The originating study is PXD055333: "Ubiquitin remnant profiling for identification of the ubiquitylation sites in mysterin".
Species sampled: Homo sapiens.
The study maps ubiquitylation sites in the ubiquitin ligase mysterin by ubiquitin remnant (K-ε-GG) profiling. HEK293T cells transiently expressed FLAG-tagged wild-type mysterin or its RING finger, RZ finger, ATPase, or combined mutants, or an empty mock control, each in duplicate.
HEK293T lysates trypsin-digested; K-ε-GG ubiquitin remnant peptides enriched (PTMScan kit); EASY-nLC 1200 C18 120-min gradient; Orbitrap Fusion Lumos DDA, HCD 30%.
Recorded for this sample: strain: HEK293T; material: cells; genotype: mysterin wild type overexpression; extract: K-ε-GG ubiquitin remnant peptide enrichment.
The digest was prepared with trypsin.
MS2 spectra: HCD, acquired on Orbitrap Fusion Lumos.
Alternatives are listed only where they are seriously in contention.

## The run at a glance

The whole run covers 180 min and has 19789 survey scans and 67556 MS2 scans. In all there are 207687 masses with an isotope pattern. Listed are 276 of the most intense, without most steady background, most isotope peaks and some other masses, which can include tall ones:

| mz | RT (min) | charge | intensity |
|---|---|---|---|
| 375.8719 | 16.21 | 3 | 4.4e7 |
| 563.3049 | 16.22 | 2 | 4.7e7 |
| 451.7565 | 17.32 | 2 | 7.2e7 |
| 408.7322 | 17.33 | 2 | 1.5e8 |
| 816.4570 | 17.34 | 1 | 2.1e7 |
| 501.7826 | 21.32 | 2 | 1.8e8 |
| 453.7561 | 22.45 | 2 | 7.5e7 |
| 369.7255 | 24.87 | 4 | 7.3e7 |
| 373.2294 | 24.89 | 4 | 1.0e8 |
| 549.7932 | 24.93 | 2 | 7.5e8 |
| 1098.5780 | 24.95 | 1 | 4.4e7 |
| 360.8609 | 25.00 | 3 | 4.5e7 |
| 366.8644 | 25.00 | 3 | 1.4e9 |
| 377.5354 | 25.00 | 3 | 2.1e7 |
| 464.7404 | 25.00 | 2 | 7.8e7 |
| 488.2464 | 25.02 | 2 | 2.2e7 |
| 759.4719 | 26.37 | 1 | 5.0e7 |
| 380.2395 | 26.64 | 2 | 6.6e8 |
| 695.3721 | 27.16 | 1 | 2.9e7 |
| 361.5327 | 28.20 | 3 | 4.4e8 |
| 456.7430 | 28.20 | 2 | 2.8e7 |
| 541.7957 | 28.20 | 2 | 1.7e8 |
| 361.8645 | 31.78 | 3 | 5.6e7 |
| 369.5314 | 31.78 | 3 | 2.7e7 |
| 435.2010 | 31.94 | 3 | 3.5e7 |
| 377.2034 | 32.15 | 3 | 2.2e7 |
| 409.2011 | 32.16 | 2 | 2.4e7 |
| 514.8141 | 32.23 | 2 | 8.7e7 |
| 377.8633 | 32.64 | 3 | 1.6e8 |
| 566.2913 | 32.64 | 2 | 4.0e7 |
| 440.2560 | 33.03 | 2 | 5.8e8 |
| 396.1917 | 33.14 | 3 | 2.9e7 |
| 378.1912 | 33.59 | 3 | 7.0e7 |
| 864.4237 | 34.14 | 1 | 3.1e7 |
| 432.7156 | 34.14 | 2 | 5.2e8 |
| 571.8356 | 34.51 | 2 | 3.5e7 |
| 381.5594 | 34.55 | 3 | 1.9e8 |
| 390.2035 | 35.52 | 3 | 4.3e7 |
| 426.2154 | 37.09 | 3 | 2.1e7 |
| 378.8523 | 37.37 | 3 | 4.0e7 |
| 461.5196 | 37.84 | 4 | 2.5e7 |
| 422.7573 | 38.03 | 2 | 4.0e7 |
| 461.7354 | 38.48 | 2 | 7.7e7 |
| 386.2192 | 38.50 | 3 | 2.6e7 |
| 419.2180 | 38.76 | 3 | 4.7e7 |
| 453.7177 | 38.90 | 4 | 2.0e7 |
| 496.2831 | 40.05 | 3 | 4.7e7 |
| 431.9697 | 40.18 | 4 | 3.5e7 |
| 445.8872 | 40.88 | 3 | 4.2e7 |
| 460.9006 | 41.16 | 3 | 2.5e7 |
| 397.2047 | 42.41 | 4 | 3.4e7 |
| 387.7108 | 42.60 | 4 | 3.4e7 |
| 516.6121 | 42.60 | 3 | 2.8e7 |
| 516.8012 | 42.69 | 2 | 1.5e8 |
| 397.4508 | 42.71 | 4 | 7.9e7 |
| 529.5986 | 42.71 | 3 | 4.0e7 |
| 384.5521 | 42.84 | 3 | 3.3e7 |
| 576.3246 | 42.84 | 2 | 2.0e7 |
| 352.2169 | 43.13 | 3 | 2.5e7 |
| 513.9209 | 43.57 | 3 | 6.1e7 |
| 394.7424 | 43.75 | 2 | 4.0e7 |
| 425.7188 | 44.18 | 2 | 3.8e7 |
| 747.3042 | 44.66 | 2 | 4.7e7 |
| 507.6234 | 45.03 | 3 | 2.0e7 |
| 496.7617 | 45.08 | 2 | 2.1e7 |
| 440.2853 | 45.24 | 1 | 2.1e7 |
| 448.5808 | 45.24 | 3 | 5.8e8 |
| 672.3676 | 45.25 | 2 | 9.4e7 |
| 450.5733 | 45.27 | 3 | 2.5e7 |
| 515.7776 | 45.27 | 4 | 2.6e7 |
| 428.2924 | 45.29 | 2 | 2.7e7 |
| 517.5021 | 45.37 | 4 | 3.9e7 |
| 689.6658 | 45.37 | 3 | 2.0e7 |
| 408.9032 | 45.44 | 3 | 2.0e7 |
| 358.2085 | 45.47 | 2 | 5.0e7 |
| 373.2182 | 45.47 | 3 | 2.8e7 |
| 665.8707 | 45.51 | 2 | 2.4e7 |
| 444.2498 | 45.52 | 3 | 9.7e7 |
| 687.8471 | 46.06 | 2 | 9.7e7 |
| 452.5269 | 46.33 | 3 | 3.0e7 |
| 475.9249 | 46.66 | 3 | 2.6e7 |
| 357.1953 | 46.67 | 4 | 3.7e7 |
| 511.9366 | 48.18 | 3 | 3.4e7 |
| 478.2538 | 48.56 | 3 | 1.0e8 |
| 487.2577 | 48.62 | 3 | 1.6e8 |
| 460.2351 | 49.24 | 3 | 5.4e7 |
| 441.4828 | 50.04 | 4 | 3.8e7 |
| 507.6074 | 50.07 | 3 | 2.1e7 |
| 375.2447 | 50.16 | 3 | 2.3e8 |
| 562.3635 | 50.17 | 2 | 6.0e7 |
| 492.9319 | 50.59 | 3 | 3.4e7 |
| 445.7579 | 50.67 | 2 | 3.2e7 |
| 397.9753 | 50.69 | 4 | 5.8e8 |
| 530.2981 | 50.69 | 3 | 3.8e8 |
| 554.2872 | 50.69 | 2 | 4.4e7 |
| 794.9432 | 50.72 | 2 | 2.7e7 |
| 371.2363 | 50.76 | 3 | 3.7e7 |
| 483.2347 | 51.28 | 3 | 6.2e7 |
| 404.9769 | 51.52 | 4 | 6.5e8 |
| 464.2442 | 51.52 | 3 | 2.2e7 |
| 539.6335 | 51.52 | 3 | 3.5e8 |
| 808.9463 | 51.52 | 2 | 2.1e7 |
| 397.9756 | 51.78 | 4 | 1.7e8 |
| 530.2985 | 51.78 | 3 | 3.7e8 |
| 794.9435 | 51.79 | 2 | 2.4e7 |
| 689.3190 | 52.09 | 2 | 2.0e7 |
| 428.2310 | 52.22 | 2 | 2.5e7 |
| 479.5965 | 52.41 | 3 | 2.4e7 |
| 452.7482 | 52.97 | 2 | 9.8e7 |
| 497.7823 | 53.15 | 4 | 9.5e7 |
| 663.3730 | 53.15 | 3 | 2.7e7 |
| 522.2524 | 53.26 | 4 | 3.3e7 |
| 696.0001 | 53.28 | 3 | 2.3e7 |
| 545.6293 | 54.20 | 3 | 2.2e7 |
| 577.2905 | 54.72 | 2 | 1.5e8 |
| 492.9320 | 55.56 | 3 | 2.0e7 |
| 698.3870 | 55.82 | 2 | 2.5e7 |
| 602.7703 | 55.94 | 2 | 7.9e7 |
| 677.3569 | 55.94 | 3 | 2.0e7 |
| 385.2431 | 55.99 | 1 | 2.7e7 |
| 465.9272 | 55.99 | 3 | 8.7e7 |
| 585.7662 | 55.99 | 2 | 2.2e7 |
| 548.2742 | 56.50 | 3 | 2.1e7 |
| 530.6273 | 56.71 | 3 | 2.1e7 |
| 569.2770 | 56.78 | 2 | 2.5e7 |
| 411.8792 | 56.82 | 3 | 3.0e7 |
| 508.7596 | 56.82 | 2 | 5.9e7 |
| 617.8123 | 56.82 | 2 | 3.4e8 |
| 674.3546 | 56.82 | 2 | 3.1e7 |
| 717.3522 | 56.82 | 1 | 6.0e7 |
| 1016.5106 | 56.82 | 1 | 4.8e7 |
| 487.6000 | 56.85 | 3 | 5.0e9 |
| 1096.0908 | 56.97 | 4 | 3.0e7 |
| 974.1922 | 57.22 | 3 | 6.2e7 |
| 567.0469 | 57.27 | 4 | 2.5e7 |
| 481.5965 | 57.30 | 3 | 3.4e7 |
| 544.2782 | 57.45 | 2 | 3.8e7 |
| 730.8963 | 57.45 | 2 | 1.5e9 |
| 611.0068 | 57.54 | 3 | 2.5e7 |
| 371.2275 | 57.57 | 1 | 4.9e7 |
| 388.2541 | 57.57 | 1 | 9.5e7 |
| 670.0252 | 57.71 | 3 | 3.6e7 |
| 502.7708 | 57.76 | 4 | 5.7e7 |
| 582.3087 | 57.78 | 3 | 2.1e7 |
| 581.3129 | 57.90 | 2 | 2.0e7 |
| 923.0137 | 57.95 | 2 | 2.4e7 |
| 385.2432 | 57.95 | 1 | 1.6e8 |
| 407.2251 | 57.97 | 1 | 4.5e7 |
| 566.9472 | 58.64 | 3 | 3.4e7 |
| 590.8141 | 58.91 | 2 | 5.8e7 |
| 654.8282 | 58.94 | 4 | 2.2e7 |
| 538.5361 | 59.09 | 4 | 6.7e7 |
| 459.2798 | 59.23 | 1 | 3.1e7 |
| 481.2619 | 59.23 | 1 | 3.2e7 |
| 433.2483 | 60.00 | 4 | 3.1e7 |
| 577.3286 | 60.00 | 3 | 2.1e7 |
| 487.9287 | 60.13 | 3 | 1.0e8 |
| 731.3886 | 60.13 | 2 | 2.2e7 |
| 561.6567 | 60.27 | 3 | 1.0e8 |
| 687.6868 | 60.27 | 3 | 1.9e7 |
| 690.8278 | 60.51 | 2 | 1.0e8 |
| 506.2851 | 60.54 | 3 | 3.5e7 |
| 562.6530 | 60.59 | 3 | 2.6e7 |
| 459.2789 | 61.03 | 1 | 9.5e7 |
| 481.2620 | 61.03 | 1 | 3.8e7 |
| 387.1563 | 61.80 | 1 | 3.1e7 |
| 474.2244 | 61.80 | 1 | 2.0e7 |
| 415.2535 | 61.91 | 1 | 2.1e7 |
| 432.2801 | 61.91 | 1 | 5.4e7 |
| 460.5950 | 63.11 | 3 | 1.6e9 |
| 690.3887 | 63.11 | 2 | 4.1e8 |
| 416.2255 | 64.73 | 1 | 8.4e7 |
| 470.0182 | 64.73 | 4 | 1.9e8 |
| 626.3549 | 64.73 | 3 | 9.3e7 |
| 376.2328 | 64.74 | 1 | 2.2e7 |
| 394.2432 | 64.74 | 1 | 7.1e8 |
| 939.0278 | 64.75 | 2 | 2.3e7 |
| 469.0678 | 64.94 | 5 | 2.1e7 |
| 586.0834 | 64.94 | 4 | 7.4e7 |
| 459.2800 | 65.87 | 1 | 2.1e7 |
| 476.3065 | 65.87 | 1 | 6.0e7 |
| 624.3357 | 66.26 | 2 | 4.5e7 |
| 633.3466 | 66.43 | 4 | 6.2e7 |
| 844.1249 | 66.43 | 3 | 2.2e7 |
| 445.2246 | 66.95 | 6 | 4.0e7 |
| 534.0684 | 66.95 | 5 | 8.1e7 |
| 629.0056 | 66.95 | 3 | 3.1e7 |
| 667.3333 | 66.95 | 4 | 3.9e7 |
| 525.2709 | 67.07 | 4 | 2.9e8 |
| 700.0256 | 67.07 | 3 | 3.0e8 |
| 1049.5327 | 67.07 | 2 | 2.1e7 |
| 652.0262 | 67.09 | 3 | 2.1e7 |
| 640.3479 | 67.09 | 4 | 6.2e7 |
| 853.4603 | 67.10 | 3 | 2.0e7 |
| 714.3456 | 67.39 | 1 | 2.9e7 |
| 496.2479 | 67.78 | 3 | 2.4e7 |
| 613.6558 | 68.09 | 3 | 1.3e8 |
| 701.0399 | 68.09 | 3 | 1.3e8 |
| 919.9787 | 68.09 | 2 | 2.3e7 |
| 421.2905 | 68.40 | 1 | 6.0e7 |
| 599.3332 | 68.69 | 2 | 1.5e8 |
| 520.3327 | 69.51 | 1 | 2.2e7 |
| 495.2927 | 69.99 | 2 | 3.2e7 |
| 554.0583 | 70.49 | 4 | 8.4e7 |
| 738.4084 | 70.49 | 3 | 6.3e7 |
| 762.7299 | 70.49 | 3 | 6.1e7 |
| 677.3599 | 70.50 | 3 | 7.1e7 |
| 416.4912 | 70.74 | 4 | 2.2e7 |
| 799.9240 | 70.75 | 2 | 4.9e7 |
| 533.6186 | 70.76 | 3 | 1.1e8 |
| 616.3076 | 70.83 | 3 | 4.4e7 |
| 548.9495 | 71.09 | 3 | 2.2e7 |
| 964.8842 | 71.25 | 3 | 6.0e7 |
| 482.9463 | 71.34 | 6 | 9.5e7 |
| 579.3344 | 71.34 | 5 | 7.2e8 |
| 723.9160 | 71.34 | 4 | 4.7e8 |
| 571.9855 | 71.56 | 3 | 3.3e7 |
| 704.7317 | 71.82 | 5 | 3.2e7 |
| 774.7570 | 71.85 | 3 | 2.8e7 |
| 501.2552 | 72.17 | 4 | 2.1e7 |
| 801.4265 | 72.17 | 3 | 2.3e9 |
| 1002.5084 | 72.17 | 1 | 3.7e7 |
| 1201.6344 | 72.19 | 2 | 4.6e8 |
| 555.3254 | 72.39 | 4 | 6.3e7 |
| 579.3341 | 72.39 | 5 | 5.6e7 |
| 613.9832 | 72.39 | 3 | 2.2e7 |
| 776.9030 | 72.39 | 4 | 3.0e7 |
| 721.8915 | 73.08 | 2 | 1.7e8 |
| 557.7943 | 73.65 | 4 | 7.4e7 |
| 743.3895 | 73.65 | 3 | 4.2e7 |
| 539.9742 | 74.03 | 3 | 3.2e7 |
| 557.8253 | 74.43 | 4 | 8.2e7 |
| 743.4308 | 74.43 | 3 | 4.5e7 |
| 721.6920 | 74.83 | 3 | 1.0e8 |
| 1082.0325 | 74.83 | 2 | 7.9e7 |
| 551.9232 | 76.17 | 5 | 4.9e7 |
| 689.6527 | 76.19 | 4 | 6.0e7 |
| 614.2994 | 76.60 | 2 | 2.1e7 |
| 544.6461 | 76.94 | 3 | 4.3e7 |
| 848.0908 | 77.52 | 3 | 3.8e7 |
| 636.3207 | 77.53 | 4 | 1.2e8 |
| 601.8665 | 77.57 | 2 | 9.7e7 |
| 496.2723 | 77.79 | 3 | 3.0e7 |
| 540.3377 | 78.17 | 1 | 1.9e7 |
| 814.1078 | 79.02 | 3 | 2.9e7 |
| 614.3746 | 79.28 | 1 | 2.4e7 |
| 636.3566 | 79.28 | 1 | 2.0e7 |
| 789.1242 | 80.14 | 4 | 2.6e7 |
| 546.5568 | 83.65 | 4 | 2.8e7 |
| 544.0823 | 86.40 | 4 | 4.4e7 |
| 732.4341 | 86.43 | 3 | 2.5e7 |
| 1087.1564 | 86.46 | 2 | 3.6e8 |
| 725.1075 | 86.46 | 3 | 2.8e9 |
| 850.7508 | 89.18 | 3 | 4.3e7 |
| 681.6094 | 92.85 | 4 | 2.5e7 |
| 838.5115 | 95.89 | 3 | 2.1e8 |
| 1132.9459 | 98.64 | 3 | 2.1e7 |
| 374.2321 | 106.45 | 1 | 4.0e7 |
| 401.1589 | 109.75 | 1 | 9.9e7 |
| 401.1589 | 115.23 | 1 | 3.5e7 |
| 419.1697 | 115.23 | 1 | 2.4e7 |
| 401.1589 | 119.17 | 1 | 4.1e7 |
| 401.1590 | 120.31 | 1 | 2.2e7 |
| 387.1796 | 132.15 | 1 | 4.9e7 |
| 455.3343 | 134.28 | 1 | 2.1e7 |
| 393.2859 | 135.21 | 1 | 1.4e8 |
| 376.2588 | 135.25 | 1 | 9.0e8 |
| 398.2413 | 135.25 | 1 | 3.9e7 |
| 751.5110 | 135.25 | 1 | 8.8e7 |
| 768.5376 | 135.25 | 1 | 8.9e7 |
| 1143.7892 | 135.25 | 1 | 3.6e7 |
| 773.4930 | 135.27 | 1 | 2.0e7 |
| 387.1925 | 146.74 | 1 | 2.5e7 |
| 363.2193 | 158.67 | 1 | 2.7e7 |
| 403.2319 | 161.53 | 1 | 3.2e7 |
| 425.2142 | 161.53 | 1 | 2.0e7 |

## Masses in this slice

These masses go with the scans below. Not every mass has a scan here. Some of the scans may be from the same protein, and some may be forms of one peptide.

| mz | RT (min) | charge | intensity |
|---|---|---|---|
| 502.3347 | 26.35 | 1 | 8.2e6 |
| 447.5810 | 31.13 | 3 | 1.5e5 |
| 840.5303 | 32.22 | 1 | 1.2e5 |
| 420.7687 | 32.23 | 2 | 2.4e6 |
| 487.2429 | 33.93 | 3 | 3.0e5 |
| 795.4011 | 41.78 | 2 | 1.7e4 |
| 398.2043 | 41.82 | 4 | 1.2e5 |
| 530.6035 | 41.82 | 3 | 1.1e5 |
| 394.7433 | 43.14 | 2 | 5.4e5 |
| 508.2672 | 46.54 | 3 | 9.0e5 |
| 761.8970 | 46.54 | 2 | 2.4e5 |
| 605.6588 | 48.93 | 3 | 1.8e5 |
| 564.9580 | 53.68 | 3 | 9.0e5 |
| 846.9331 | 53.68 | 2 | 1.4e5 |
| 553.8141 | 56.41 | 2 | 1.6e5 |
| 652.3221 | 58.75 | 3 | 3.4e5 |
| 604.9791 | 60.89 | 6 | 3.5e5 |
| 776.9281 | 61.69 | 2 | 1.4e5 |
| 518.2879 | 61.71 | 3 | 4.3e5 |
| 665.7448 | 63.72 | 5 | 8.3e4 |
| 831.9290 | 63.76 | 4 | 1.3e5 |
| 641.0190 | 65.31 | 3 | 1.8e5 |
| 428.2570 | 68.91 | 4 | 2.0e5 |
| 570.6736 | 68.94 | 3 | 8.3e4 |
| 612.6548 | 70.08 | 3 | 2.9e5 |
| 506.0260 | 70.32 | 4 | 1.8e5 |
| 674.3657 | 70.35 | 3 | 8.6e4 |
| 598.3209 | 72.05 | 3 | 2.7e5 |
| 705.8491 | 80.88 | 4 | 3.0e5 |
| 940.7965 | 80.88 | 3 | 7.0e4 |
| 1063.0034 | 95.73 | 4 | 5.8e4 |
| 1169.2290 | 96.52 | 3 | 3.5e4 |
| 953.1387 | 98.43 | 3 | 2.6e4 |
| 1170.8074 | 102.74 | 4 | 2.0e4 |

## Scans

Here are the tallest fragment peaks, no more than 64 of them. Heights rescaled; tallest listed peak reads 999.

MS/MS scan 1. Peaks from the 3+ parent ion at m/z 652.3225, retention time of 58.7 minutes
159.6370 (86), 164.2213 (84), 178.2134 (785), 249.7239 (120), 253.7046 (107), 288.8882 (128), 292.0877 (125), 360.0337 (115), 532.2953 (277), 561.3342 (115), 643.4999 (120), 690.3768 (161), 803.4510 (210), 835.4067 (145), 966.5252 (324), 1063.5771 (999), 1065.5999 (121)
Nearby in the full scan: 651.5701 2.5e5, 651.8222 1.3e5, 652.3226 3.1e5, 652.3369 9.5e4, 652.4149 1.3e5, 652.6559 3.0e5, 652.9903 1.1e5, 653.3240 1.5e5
Sequence: VGSGDTNNFPYLEK(+114.04)TAK - 0.85; another sequence or form - 0.15
From: N-acetylneuraminate-9-phosphate synthase (NANS, Q9NR45)
Annotated peaks:
  561.3342 y4+
  690.3768 y5+
  966.5252 y7+
  1063.5771 y8+
  532.2953 y8++

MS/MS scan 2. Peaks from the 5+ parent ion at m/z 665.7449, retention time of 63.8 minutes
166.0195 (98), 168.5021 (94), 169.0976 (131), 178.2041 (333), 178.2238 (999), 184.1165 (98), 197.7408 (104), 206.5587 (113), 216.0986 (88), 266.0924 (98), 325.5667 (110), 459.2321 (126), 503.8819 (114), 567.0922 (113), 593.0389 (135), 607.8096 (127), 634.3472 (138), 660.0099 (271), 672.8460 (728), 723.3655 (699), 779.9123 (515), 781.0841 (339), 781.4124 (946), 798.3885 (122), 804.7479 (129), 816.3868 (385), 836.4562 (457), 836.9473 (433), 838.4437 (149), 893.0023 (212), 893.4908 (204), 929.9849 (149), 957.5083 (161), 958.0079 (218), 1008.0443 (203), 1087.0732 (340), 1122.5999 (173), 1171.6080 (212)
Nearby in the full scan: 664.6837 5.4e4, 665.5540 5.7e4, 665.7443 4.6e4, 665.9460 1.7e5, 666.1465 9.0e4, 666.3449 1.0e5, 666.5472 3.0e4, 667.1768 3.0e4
Sequence: ADK(+114.04)ASASAPAPASATEILLTPAREEQPPQHR - 0.90
From: Integral membrane protein 2C (ITM2C, Q9NQX7)
Annotated peaks:
  634.3472 y5+
  672.8460 y11++
  723.3655 y12++
  779.9123 y13++
  836.4562 y14++
  893.0023 y15++
  957.5083 y16++
  1008.0443 y17++
  1087.0732 y19++
  1122.5999 y20++
  781.0841 y21+++
  816.3868 b8+
  798.3885 b8-H2O+
  169.0976 AP internal
  958.0079 y16++ 13C

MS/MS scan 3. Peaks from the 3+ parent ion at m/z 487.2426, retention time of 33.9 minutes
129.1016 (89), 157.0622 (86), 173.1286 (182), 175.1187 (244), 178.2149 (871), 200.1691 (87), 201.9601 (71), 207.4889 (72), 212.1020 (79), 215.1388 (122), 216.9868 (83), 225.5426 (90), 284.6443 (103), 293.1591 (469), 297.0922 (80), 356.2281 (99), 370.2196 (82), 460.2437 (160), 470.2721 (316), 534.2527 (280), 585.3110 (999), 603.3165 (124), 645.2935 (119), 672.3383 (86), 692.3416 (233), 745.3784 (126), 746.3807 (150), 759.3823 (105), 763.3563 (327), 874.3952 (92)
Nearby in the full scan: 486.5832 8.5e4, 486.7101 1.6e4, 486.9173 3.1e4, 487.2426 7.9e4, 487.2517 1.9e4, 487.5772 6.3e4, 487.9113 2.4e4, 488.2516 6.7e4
Sequence: ELK(+114.04)TDSSPNQAR - 0.90
From: Polypyrimidine tract-binding protein 1 (PTBP1, P26599)
Annotated peaks:
  175.1187 y1+
  585.3110 y5+
  293.1591 y5++
  672.3383 y6+
  759.3823 y7+
  874.3952 y8+
  284.6443 y5-NH3++
  215.1388 a2+

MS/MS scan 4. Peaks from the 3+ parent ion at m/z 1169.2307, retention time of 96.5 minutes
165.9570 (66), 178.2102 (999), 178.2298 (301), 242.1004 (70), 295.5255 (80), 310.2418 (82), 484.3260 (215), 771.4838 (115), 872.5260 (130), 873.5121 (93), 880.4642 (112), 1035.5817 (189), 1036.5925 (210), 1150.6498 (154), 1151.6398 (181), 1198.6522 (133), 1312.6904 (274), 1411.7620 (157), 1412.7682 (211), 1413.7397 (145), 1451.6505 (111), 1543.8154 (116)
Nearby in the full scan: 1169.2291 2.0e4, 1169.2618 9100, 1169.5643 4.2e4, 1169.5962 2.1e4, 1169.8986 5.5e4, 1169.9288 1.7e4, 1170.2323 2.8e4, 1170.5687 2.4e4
Sequence: GK(+114.04)NQAFIEMNTEEAANTMVNYYTSVTPVLR - 0.60; another sequence or form - 0.40
From: Polypyrimidine tract-binding protein 1 (PTBP1, P26599), if the peptide is right
Annotated peaks:
  484.3260 y4+
  771.4838 y7+
  872.5260 y8+
  1035.5817 y9+
  1198.6522 y10+
  1312.6904 y11+
  1411.7620 y12+
  1036.5925 y9+ 13C
  1412.7682 y12+ 13C

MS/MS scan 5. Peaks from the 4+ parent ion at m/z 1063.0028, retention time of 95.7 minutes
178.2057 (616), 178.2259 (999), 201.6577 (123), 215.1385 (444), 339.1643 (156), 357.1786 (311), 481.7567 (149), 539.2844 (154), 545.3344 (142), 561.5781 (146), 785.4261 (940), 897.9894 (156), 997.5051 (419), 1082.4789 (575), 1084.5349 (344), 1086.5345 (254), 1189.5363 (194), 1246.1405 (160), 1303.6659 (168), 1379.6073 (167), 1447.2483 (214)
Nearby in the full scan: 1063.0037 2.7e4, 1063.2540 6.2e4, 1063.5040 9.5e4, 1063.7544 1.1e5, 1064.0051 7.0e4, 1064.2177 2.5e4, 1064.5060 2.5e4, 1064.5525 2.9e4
Sequence: EINISFIPHESQVYTLDVPDAFYYC(+57.02)YSPDPGNAK(+114.04)GK - 0.60; another sequence or form - 0.40
From: Syntaxin-binding protein 3 (STXBP3, O00186), if the peptide is right
Annotated peaks:
  785.4261 y7+
  997.5051 y9+
  1084.5349 y10+
  1082.4789 y18++
  1189.5363 y20++
  357.1786 b3+
  339.1643 b3-H2O+
  539.2844 b5-H2O+
  215.1385 a2+

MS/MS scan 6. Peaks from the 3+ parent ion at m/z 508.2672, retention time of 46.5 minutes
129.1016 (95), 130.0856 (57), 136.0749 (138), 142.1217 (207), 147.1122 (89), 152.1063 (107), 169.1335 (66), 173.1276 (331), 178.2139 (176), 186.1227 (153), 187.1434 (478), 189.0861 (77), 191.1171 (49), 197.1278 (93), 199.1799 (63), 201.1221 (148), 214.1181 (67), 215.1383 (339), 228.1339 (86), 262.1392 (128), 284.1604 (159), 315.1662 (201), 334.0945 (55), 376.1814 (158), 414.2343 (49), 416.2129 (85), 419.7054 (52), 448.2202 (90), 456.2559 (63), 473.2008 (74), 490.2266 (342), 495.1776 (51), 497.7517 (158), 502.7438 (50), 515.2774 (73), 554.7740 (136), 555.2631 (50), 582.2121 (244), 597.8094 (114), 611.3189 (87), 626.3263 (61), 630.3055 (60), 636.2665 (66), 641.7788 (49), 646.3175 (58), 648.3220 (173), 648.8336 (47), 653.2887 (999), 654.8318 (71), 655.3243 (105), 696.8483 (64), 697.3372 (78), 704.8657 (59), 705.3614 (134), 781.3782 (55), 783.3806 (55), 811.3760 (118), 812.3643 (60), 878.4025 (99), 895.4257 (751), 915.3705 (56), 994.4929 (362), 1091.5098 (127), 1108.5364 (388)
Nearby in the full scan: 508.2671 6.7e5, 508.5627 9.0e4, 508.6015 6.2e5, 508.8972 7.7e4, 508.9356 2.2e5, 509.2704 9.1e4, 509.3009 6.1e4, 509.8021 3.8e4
Sequence: LTSLNVK(+114.04)YNNDK - 0.99
From: Polypyrimidine tract-binding protein 1 (PTBP1, P26599) (or a close relative)
Annotated peaks:
  147.1122 y1+
  262.1392 y2+
  376.1814 y3+
  490.2266 y4+
  653.2887 y5+
  895.4257 y6+
  448.2202 y6++
  994.4929 y7+
  497.7517 y7++
  1108.5364 y8+
  554.7740 y8++
  611.3189 y9++
  654.8318 y10++
  705.3614 y11++
  215.1383 b2+
  129.1016 y1-H2O+
  130.0856 y1-NH3+
  473.2008 y4-NH3+
  636.2665 y5-NH3+
  878.4025 y6-NH3+
  1091.5098 y8-NH3+
  646.3175 y10-NH3++
  696.8483 y11-NH3++
  197.1278 b2-H2O+
  284.1604 b3-H2O+
  187.1434 a2+
  173.1276 SL-CO internal
  186.1227 NV-CO internal
  189.0861 TS internal
  201.1221 SL internal
  214.1181 NV internal
  228.1339 LN internal
  315.1662 SLN internal
  414.2343 SLNV internal
  416.2129 TSLN internal
  456.2559 NVK(+114.04) internal
  136.0749 immonium Y

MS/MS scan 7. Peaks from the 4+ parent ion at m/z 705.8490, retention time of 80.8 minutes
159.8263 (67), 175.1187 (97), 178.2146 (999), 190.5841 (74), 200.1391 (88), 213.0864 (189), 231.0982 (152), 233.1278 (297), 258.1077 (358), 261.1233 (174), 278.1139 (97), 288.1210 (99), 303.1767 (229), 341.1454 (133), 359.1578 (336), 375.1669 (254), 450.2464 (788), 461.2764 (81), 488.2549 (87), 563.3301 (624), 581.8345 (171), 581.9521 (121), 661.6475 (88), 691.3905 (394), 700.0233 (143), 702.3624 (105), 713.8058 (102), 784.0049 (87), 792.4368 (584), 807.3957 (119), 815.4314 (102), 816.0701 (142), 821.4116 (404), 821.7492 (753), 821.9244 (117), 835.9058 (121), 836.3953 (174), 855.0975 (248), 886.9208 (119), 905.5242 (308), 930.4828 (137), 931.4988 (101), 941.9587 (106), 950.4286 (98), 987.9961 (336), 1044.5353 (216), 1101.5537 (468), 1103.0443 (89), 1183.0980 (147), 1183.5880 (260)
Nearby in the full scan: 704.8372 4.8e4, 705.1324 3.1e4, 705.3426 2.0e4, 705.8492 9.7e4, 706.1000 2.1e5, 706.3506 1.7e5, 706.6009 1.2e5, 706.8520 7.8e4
Sequence: AGETPYNIDC(+57.02)SHQK(+114.04)SILTQIFGAR - 0.99
From: Kinase D-interacting substrate of 220 kDa (KIDINS220, Q9ULH0)
Annotated peaks:
  175.1187 y1+
  303.1767 y3+
  450.2464 y4+
  563.3301 y5+
  691.3905 y6+
  792.4368 y7+
  905.5242 y8+
  930.4828 y15++
  987.9961 y16++
  1044.5353 y17++
  1101.5537 y18++
  1183.0980 y19++
  821.4116 y20+++
  855.0975 y21+++
  258.1077 b3+
  359.1578 b4+
  341.1454 b4-H2O+
  213.0864 ET-H2O internal
  231.0982 ET internal
  233.1278 PY-CO internal
  261.1233 PY internal
  278.1139 YN internal
  288.1210 GET internal
  375.1669 PYN internal
  821.7492 y20+++ 13C

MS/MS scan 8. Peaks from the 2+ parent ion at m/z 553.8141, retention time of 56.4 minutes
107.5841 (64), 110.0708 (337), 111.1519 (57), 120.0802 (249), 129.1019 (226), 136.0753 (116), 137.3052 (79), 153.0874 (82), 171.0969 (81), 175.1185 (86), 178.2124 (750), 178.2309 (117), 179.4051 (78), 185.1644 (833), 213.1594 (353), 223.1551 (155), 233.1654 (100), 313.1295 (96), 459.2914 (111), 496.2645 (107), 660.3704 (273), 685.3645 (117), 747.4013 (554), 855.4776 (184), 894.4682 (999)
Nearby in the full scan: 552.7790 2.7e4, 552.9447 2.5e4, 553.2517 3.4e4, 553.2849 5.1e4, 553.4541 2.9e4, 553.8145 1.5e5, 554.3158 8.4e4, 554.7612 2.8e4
Sequence: VLFSSNGGVVK - 0.90
From: Polypyrimidine tract-binding protein 1 (PTBP1, P26599)
Annotated peaks:
  459.2914 y5+
  660.3704 y7+
  747.4013 y8+
  894.4682 y9+
  213.1594 b2+
  129.1019 y1-H2O+
  185.1644 a2+
  120.0802 immonium F

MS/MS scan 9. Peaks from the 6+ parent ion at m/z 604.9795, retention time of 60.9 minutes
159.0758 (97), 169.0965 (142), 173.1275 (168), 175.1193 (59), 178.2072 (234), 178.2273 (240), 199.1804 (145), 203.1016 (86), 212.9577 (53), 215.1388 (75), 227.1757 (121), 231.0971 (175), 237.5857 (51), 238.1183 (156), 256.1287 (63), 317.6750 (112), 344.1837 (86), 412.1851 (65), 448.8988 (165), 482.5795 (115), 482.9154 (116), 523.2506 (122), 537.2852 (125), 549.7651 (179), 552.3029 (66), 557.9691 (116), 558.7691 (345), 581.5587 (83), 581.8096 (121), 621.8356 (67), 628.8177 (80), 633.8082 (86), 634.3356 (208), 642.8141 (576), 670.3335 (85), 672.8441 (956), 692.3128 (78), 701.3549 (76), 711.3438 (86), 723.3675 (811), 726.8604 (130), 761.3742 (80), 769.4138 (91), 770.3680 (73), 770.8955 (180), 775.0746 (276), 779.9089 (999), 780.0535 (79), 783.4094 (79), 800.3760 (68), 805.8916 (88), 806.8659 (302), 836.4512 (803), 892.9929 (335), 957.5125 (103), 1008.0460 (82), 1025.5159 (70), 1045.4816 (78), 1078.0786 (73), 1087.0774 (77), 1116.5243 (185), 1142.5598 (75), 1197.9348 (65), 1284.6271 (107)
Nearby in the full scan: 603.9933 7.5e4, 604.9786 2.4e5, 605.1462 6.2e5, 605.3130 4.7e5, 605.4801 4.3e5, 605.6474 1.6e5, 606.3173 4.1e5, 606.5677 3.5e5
Sequence: GDKADK(+114.04)ASASAPAPASATEILLTPAREEQPPQHR - 0.50; GDK(+114.04)ADKASASAPAPASATEILLTPAREEQPPQHR - 0.40
Positional isomers that this scan does not fully resolve.
From: Integral membrane protein 2C (ITM2C, Q9NQX7)
Annotated peaks (best match):
  175.1193 y1+
  537.2852 y4+
  634.3356 y5+
  317.6750 y5++
  672.8441 y11++
  448.8988 y11+++
  723.3675 y12++
  482.5795 y12+++
  779.9089 y13++
  836.4512 y14++
  557.9691 y14+++
  892.9929 y15++
  957.5125 y16++
  1008.0460 y17++
  1087.0774 y19++
  1045.4816 b10+
  523.2506 b10++
  1116.5243 b11+
  558.7691 b11++
  1284.6271 b13+
  642.8141 b13++
  726.8604 b15++
  770.3680 b16++
  805.8916 b17++
  770.8955 y13-H2O++
  1078.0786 y19-H2O++
  711.3438 b6-H2O+
  549.7651 b11-H2O++
  633.8082 b13-H2O++
  761.3742 b16-H2O++
  1025.5159 b21-NH3++
  159.0758 AS internal
  169.0965 AP internal
  199.1804 IL-CO internal
  203.1016 TE-CO internal
  215.1388 LT internal
  227.1757 IL internal
  231.0971 TE internal
  238.1183 SAP-H2O internal
  256.1287 SAP internal
  344.1837 TEI internal
  482.9154 y12+++ 13C

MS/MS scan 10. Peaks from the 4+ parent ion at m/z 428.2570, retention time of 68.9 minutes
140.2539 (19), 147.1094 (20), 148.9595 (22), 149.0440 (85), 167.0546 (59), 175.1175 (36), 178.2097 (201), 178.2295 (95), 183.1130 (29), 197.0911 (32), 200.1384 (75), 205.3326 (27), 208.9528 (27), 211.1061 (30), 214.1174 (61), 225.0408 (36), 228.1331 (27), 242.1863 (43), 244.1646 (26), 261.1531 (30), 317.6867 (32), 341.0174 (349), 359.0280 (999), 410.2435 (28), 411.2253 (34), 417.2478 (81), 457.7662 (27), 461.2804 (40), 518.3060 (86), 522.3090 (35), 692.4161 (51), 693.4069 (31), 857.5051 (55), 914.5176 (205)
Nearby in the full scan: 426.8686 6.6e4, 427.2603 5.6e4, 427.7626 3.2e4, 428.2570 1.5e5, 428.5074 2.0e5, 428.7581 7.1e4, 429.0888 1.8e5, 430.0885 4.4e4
Sequence: VNLEVIKPWITK(+114.04)R - 0.90
From: Serine/arginine repetitive matrix protein 1 (SRRM1, Q8IYB3)
Annotated peaks:
  175.1175 y1+
  518.3060 y3+
  914.5176 y6+
  457.7662 y6++
  692.4161 y10++
  214.1174 b2+
  197.0911 b2-NH3+

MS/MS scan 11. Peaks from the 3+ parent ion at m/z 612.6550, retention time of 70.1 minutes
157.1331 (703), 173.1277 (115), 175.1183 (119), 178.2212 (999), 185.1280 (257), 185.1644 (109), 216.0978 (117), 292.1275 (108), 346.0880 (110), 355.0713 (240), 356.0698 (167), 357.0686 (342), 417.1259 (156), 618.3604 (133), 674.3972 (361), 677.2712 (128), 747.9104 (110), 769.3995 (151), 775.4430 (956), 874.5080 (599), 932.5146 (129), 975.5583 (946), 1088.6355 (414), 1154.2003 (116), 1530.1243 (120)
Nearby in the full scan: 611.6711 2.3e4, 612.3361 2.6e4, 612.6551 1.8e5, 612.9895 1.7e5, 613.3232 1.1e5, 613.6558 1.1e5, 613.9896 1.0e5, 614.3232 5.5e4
Sequence: ALADDDFLTVTGK(+114.04)TVR - 0.99
From: DNA replication licensing factor MCM4 (MCM4, P33991)
Annotated peaks:
  175.1183 y1+
  674.3972 y5+
  775.4430 y6+
  874.5080 y7+
  975.5583 y8+
  1088.6355 y9+
  618.3604 y10++
  185.1280 b2+
  157.1331 a2+
  346.0880 DDD internal
  417.1259 ADDD internal

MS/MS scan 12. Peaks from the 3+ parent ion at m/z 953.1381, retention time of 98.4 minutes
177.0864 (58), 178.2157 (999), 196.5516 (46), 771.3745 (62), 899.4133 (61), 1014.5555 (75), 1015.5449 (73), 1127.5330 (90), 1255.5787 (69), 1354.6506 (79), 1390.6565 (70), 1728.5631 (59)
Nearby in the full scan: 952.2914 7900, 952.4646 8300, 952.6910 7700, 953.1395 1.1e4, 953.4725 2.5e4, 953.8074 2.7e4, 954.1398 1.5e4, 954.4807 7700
Sequence: APTIEQMK(+114.04)DVYIVQDLMETDLYK - 0.90
From: Mitogen-activated protein kinase 1 (MAPK1, P28482)
Annotated peaks:
  899.4133 y7+
  1127.5330 y9+
  1255.5787 y10+
  1354.6506 y11+
  771.3745 b7+
  1390.6565 b11+

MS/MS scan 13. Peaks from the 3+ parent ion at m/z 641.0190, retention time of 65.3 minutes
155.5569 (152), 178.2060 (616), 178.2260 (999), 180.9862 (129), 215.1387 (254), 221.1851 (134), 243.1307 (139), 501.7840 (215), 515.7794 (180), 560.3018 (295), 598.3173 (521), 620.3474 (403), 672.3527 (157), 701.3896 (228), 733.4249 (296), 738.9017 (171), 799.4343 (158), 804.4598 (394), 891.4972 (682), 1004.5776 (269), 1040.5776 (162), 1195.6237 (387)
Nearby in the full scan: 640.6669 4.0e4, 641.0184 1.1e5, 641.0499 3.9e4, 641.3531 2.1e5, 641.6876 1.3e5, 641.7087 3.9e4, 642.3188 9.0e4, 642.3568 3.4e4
Sequence: K(+114.04)ATEGKTSLSALTQLMK - 0.45; KATEGK(+114.04)TSLSALTQLMK - 0.45
Positional isomers that this scan does not fully resolve.
From: Syntaxin-binding protein 3 (STXBP3, O00186)
Annotated peaks (best match):
  620.3474 y5+
  733.4249 y6+
  804.4598 y7+
  891.4972 y8+
  1004.5776 y9+
  560.3018 y16+++
  515.7794 b9++

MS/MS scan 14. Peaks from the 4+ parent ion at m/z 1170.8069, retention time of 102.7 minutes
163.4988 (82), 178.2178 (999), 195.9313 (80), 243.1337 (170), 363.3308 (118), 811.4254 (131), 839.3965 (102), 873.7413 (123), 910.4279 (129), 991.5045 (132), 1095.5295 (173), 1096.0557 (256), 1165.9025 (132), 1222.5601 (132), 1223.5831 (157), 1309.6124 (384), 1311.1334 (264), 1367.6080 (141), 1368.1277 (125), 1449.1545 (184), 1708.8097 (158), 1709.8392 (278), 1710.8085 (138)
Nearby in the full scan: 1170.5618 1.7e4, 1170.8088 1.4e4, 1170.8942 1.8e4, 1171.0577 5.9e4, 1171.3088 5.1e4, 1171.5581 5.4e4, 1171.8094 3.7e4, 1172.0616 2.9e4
Sequence: IEVEQALAHPYLEQYYDPSDEPIAEAPFK(+114.04)FDMELDDLPK - 0.60; another sequence or form - 0.40
From: Mitogen-activated protein kinase 1 (MAPK1, P28482), if the peptide is right
Annotated peaks:
  1222.5601 y10+
  1708.8097 y13+
  1095.5295 y18++
  1309.6124 y22++
  243.1337 b2+
  991.5045 b9+
  811.4254 b14++

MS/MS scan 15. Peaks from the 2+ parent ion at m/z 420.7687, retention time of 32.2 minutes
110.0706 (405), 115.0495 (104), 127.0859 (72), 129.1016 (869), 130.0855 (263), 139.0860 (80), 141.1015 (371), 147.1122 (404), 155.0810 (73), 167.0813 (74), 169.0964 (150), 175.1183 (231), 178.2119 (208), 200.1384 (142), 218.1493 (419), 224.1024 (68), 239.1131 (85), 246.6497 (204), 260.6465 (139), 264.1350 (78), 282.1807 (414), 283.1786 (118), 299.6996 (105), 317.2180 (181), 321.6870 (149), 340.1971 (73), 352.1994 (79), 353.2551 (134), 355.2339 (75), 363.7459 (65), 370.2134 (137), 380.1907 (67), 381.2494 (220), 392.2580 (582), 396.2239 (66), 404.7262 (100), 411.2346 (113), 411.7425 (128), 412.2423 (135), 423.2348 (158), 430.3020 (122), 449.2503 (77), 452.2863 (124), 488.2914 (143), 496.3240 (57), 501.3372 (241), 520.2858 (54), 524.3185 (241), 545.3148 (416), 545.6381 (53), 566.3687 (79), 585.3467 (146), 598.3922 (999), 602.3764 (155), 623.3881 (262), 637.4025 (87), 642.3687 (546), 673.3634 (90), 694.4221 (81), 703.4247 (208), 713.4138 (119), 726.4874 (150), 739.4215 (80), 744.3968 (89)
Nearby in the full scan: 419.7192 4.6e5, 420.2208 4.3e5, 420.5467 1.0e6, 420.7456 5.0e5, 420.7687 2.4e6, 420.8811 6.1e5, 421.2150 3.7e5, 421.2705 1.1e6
Sequence: K(+114.04)PALVAK - 0.99
From: Elongation factor 1-delta (EEF1D, P29692) (or a close relative)
Annotated peaks:
  147.1122 y1+
  218.1493 y2+
  317.2180 y3+
  430.3020 y4+
  501.3372 y5+
  598.3922 y6+
  299.6996 y6++
  340.1971 b2+
  411.2346 b3+
  524.3185 b4+
  623.3881 b5+
  694.4221 b6+
  129.1016 y1-H2O+
  130.0855 y1-NH3+
  200.1384 y2-H2O+
  496.3240 a4+
  282.1807 PAL internal
  355.2339 ALVA internal
  381.2494 PALV internal
  452.2863 PALVA internal

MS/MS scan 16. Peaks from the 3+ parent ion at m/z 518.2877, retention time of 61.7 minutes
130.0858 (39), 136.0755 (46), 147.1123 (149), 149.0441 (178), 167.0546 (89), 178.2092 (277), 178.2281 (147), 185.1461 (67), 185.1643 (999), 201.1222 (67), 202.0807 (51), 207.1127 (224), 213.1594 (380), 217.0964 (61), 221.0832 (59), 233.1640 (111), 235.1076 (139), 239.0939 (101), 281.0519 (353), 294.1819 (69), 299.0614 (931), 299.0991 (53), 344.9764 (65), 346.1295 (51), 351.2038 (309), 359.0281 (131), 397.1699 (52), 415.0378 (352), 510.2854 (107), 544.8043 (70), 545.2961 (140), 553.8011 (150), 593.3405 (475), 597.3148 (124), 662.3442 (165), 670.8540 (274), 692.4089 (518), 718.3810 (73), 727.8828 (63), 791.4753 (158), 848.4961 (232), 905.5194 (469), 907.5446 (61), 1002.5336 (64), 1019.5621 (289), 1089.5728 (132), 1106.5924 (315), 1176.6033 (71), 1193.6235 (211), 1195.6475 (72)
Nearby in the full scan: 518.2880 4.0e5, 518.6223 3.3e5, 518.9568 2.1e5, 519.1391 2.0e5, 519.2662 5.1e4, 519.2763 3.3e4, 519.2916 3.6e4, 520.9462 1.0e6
Relative to scan 8, the neutral mass is about 446.23 Da heavier. The peaks in common include scan 8's b2+. Shifted by that mass: scan 8's y5+ to 905.5194 (y8+ here), y7+ to 1106.5924 (y10+ here), y8+ to 1193.6235 (y11+ here).
Sequence: VLFSSNGGVVK(+114.04)GFK - 0.99
From: Polypyrimidine tract-binding protein 1 (PTBP1, P26599)
Annotated peaks:
  147.1123 y1+
  294.1819 y2+
  351.2038 y3+
  593.3405 y4+
  692.4089 y5+
  791.4753 y6+
  848.4961 y7+
  905.5194 y8+
  1019.5621 y9+
  510.2854 y9++
  1106.5924 y10+
  553.8011 y10++
  1193.6235 y11+
  597.3148 y11++
  670.8540 y12++
  213.1594 b2+
  130.0858 y1-NH3+
  1002.5336 y9-NH3+
  1089.5728 y10-NH3+
  1176.6033 y11-NH3+
  662.3442 y12-NH3++
  718.3810 y13-H2O++
  185.1643 a2+
  202.0807 SN internal
  207.1127 FS-CO internal
  217.0964 FS-H2O internal
  235.1076 FS internal

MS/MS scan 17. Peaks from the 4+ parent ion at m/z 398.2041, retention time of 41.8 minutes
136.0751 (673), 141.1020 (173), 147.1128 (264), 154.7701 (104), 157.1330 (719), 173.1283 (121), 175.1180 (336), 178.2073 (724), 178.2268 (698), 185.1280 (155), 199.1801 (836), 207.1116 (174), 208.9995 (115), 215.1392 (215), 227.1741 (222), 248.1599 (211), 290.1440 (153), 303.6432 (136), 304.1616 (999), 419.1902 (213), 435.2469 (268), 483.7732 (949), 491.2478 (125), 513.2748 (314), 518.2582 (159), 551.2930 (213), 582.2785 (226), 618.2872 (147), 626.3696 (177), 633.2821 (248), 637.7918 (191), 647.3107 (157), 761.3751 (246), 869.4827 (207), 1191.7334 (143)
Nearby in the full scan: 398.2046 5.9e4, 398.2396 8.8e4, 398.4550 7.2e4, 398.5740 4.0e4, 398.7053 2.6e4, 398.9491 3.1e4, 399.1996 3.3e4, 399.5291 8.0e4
Sequence: ALLEK(+114.04)C(+57.02)KDVDER - 0.90; ALLEKC(+57.02)K(+114.04)DVDER - 0.10
Positional isomers that this scan does not fully resolve.
From: Kinase D-interacting substrate of 220 kDa (KIDINS220, Q9ULH0)
Annotated peaks (best match):
  175.1180 y1+
  304.1616 y2+
  419.1902 y3+
  518.2582 y4+
  633.2821 y5+
  761.3751 y6+
  582.2785 y8++
  185.1280 b2+
  637.7918 y9-H2O++
  157.1330 a2+

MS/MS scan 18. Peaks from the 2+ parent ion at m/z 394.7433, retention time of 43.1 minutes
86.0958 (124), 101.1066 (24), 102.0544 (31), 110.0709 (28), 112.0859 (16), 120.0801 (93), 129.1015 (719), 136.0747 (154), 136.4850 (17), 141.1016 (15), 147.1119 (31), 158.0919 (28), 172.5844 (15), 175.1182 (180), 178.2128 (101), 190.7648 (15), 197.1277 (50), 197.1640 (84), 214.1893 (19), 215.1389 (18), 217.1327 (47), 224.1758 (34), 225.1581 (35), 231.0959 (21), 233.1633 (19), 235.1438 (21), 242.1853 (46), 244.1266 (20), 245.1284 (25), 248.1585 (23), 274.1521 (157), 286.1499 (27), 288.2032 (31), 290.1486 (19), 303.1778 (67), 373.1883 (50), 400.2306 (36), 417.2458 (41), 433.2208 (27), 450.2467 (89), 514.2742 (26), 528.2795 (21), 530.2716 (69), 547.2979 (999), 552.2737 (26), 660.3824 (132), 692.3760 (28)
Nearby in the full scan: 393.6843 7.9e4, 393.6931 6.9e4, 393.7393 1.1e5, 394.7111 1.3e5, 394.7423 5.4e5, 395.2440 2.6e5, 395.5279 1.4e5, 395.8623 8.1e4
Sequence: unidentified

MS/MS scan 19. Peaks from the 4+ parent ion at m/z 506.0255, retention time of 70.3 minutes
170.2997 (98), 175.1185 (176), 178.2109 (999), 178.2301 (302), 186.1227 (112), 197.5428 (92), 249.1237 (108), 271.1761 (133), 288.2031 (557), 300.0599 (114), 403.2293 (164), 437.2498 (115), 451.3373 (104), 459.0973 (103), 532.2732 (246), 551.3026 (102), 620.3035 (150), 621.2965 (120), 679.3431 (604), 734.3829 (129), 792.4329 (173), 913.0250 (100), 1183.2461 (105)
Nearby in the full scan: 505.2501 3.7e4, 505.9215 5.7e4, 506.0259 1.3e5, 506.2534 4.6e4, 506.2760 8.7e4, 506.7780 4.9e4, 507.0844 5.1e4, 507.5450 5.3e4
Sequence: GKTPALK(+114.04)YQQLFEDIR - 0.85; GK(+114.04)TPALKYQQLFEDIR - 0.15
Positional isomers that this scan does not fully resolve.
From: DNA replication licensing factor MCM4 (MCM4, P33991)
Annotated peaks (best match):
  175.1185 y1+
  288.2031 y2+
  403.2293 y3+
  532.2732 y4+
  679.3431 y5+
  792.4329 y6+
  186.1227 b2+
  551.3026 b9++
  271.1761 y2-NH3+
  437.2498 b5-H2O+

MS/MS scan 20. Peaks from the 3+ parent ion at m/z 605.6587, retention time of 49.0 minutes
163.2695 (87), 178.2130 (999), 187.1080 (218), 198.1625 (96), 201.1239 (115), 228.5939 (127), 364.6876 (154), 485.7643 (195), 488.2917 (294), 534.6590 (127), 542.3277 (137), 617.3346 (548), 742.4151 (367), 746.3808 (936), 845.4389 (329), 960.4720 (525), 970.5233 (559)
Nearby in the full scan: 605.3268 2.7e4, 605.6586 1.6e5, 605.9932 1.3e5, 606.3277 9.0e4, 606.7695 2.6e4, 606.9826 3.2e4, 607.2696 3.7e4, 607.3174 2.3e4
Sequence: LSNKVEAIDVEEAK(+114.04)R - 0.99
From: DNA replication licensing factor MCM4 (MCM4, P33991)
Annotated peaks:
  488.2917 y3+
  617.3346 y4+
  746.3808 y5+
  845.4389 y6+
  960.4720 y7+
  201.1239 b2+
  542.3277 b5+
  742.4151 b7+
  970.5233 b9+
  485.7643 b9++
  364.6876 y5-H2O++

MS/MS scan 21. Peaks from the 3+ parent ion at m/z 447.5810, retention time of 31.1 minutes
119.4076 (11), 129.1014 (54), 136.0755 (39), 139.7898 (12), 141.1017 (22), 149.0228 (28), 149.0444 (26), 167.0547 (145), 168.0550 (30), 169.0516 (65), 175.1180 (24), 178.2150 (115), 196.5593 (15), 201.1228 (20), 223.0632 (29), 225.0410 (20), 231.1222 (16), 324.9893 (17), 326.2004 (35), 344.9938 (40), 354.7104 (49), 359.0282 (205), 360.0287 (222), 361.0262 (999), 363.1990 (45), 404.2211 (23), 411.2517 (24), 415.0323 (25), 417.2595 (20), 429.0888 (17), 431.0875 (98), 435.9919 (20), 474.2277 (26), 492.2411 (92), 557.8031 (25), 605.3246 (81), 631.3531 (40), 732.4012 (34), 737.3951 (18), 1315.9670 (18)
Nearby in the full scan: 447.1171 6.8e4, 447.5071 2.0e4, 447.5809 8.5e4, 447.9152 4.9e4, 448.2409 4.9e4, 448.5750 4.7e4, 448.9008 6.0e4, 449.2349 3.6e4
Sequence: KHDK(+114.04)ILETSR - 0.80; K(+114.04)HDKILETSR - 0.10
Positional isomers that this scan does not fully resolve.
From: Solute carrier family 53 member 1 (XPR1, Q9UBH6)
Annotated peaks (best match):
  175.1180 y1+
  363.1990 y3+
  492.2411 y4+
  605.3246 y5+
  474.2277 y4-H2O+

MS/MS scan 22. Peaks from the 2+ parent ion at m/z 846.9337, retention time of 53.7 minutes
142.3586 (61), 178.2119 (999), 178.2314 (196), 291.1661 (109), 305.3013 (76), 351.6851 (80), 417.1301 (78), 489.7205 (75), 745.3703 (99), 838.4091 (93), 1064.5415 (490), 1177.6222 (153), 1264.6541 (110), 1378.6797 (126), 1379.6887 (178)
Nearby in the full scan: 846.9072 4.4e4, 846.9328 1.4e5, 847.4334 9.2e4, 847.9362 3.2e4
Sequence: VSQNSLGEMTK(+114.04)LGSK - 0.90
From: Kinase D-interacting substrate of 220 kDa (KIDINS220, Q9ULH0)
Annotated peaks:
  291.1661 y3+
  1064.5415 y9+
  1177.6222 y10+
  1264.6541 y11+
  745.3703 y13-NH3++

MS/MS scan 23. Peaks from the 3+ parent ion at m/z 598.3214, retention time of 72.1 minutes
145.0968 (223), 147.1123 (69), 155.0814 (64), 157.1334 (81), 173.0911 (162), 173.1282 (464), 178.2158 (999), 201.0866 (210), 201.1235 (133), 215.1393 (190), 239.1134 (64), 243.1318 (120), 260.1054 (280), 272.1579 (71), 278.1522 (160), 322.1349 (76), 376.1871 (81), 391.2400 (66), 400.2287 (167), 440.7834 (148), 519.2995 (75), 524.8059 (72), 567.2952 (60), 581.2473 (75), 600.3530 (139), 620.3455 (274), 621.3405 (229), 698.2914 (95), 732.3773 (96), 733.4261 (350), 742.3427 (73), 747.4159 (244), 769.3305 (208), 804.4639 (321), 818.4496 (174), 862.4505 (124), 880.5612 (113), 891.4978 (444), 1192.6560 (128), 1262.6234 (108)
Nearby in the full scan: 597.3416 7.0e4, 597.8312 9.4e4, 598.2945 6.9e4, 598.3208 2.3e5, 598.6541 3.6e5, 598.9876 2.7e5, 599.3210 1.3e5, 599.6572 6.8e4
Sequence: ATEGK(+114.04)TSLSALTQLMK - 0.99
From: Syntaxin-binding protein 3 (STXBP3, O00186)
Annotated peaks:
  147.1123 y1+
  278.1522 y2+
  391.2400 y3+
  519.2995 y4+
  620.3455 y5+
  733.4261 y6+
  804.4639 y7+
  891.4978 y8+
  1192.6560 y11+
  173.0911 b2+
  155.0814 b2-H2O+
  145.0968 a2+
  272.1579 LSA internal

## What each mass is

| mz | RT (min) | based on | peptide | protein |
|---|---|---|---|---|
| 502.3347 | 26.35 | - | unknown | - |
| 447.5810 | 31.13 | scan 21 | KHDK(+114.04)ILETSR (site uncertain) | XPR1 |
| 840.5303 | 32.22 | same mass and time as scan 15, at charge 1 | K(+114.04)PALVAK | EEF1D (or a close relative) |
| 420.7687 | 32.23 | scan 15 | K(+114.04)PALVAK | EEF1D (or a close relative) |
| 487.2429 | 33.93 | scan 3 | ELK(+114.04)TDSSPNQAR | PTBP1 |
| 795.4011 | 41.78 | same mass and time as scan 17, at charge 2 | ALLEK(+114.04)C(+57.02)KDVDER (site uncertain) | KIDINS220 |
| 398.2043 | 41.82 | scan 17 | ALLEK(+114.04)C(+57.02)KDVDER (site uncertain) | KIDINS220 |
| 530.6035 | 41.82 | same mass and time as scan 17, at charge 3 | ALLEK(+114.04)C(+57.02)KDVDER (site uncertain) | KIDINS220 |
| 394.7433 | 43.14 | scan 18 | unknown | - |
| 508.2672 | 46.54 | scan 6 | LTSLNVK(+114.04)YNNDK | PTBP1 (or a close relative) |
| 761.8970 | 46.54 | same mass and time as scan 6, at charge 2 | LTSLNVK(+114.04)YNNDK | PTBP1 (or a close relative) |
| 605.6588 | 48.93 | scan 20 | LSNKVEAIDVEEAK(+114.04)R | MCM4 |
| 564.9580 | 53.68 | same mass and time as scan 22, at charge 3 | VSQNSLGEMTK(+114.04)LGSK | KIDINS220 |
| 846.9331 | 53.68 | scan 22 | VSQNSLGEMTK(+114.04)LGSK | KIDINS220 |
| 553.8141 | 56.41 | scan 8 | VLFSSNGGVVK | PTBP1 |
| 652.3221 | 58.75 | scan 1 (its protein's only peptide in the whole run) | VGSGDTNNFPYLEK(+114.04)TAK | NANS (rests on one peptide) |
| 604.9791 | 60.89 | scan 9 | GDKADK(+114.04)ASASAPAPASATEILLTPAREEQPPQHR (site uncertain) | ITM2C |
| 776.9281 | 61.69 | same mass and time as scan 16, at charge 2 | VLFSSNGGVVK(+114.04)GFK | PTBP1 |
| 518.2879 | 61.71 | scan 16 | VLFSSNGGVVK(+114.04)GFK | PTBP1 |
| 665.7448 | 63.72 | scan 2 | ADK(+114.04)ASASAPAPASATEILLTPAREEQPPQHR | ITM2C |
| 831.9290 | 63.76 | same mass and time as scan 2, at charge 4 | ADK(+114.04)ASASAPAPASATEILLTPAREEQPPQHR | ITM2C |
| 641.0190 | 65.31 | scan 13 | K(+114.04)ATEGKTSLSALTQLMK (site uncertain) | STXBP3 |
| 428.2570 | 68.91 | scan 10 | VNLEVIKPWITK(+114.04)R | SRRM1 |
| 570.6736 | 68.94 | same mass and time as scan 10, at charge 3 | VNLEVIKPWITK(+114.04)R | SRRM1 |
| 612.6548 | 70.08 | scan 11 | ALADDDFLTVTGK(+114.04)TVR | MCM4 |
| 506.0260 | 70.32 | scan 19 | GKTPALK(+114.04)YQQLFEDIR (site uncertain) | MCM4 |
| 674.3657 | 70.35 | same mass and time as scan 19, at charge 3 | GKTPALK(+114.04)YQQLFEDIR (site uncertain) | MCM4 |
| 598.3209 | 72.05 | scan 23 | ATEGK(+114.04)TSLSALTQLMK | STXBP3 |
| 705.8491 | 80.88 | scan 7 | AGETPYNIDC(+57.02)SHQK(+114.04)SILTQIFGAR | KIDINS220 |
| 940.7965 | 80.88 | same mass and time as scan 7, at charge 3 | AGETPYNIDC(+57.02)SHQK(+114.04)SILTQIFGAR | KIDINS220 |
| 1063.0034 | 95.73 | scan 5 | EINISFIPHESQVYTLDVPDAFYYC(+57.02)YSPDPGNAK(+114.04)GK (uncertain) | STXBP3, if the peptide is right |
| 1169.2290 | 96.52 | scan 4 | GK(+114.04)NQAFIEMNTEEAANTMVNYYTSVTPVLR (uncertain) | PTBP1, if the peptide is right |
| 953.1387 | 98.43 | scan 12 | APTIEQMK(+114.04)DVYIVQDLMETDLYK | MAPK1 |
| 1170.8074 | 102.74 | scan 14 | IEVEQALAHPYLEQYYDPSDEPIAEAPFK(+114.04)FDMELDDLPK (uncertain) | MAPK1, if the peptide is right |

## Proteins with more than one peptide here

- Scans 2 and 9: 2 peptides of Integral membrane protein 2C (ITM2C, Q9NQX7). These scans cover residues 15-48 of its 267 residues.
- Scans 3, 6, 8 and 16: 4 peptides of Polypyrimidine tract-binding protein 1 (PTBP1, P26599). These scans cover residues 135-146, 260-271 and 498-511 of its 557 residues. 1 of the peptides could also come from a close relative. Scan 4 may belong here too.
- Scans 7, 17 and 22: 3 peptides of Kinase D-interacting substrate of 220 kDa (KIDINS220, Q9ULH0). These scans cover residues 23-34, 403-426 and 881-895 of its 1771 residues.
- Scans 11, 19 and 20: 3 peptides of DNA replication licensing factor MCM4 (MCM4, P33991). These scans cover residues 749-763, 813-828 and 846-861 of its 863 residues.
- Scans 13 and 23: 2 peptides of Syntaxin-binding protein 3 (STXBP3, O00186). These scans cover residues 316-332 of its 592 residues. Scan 5 may belong here too.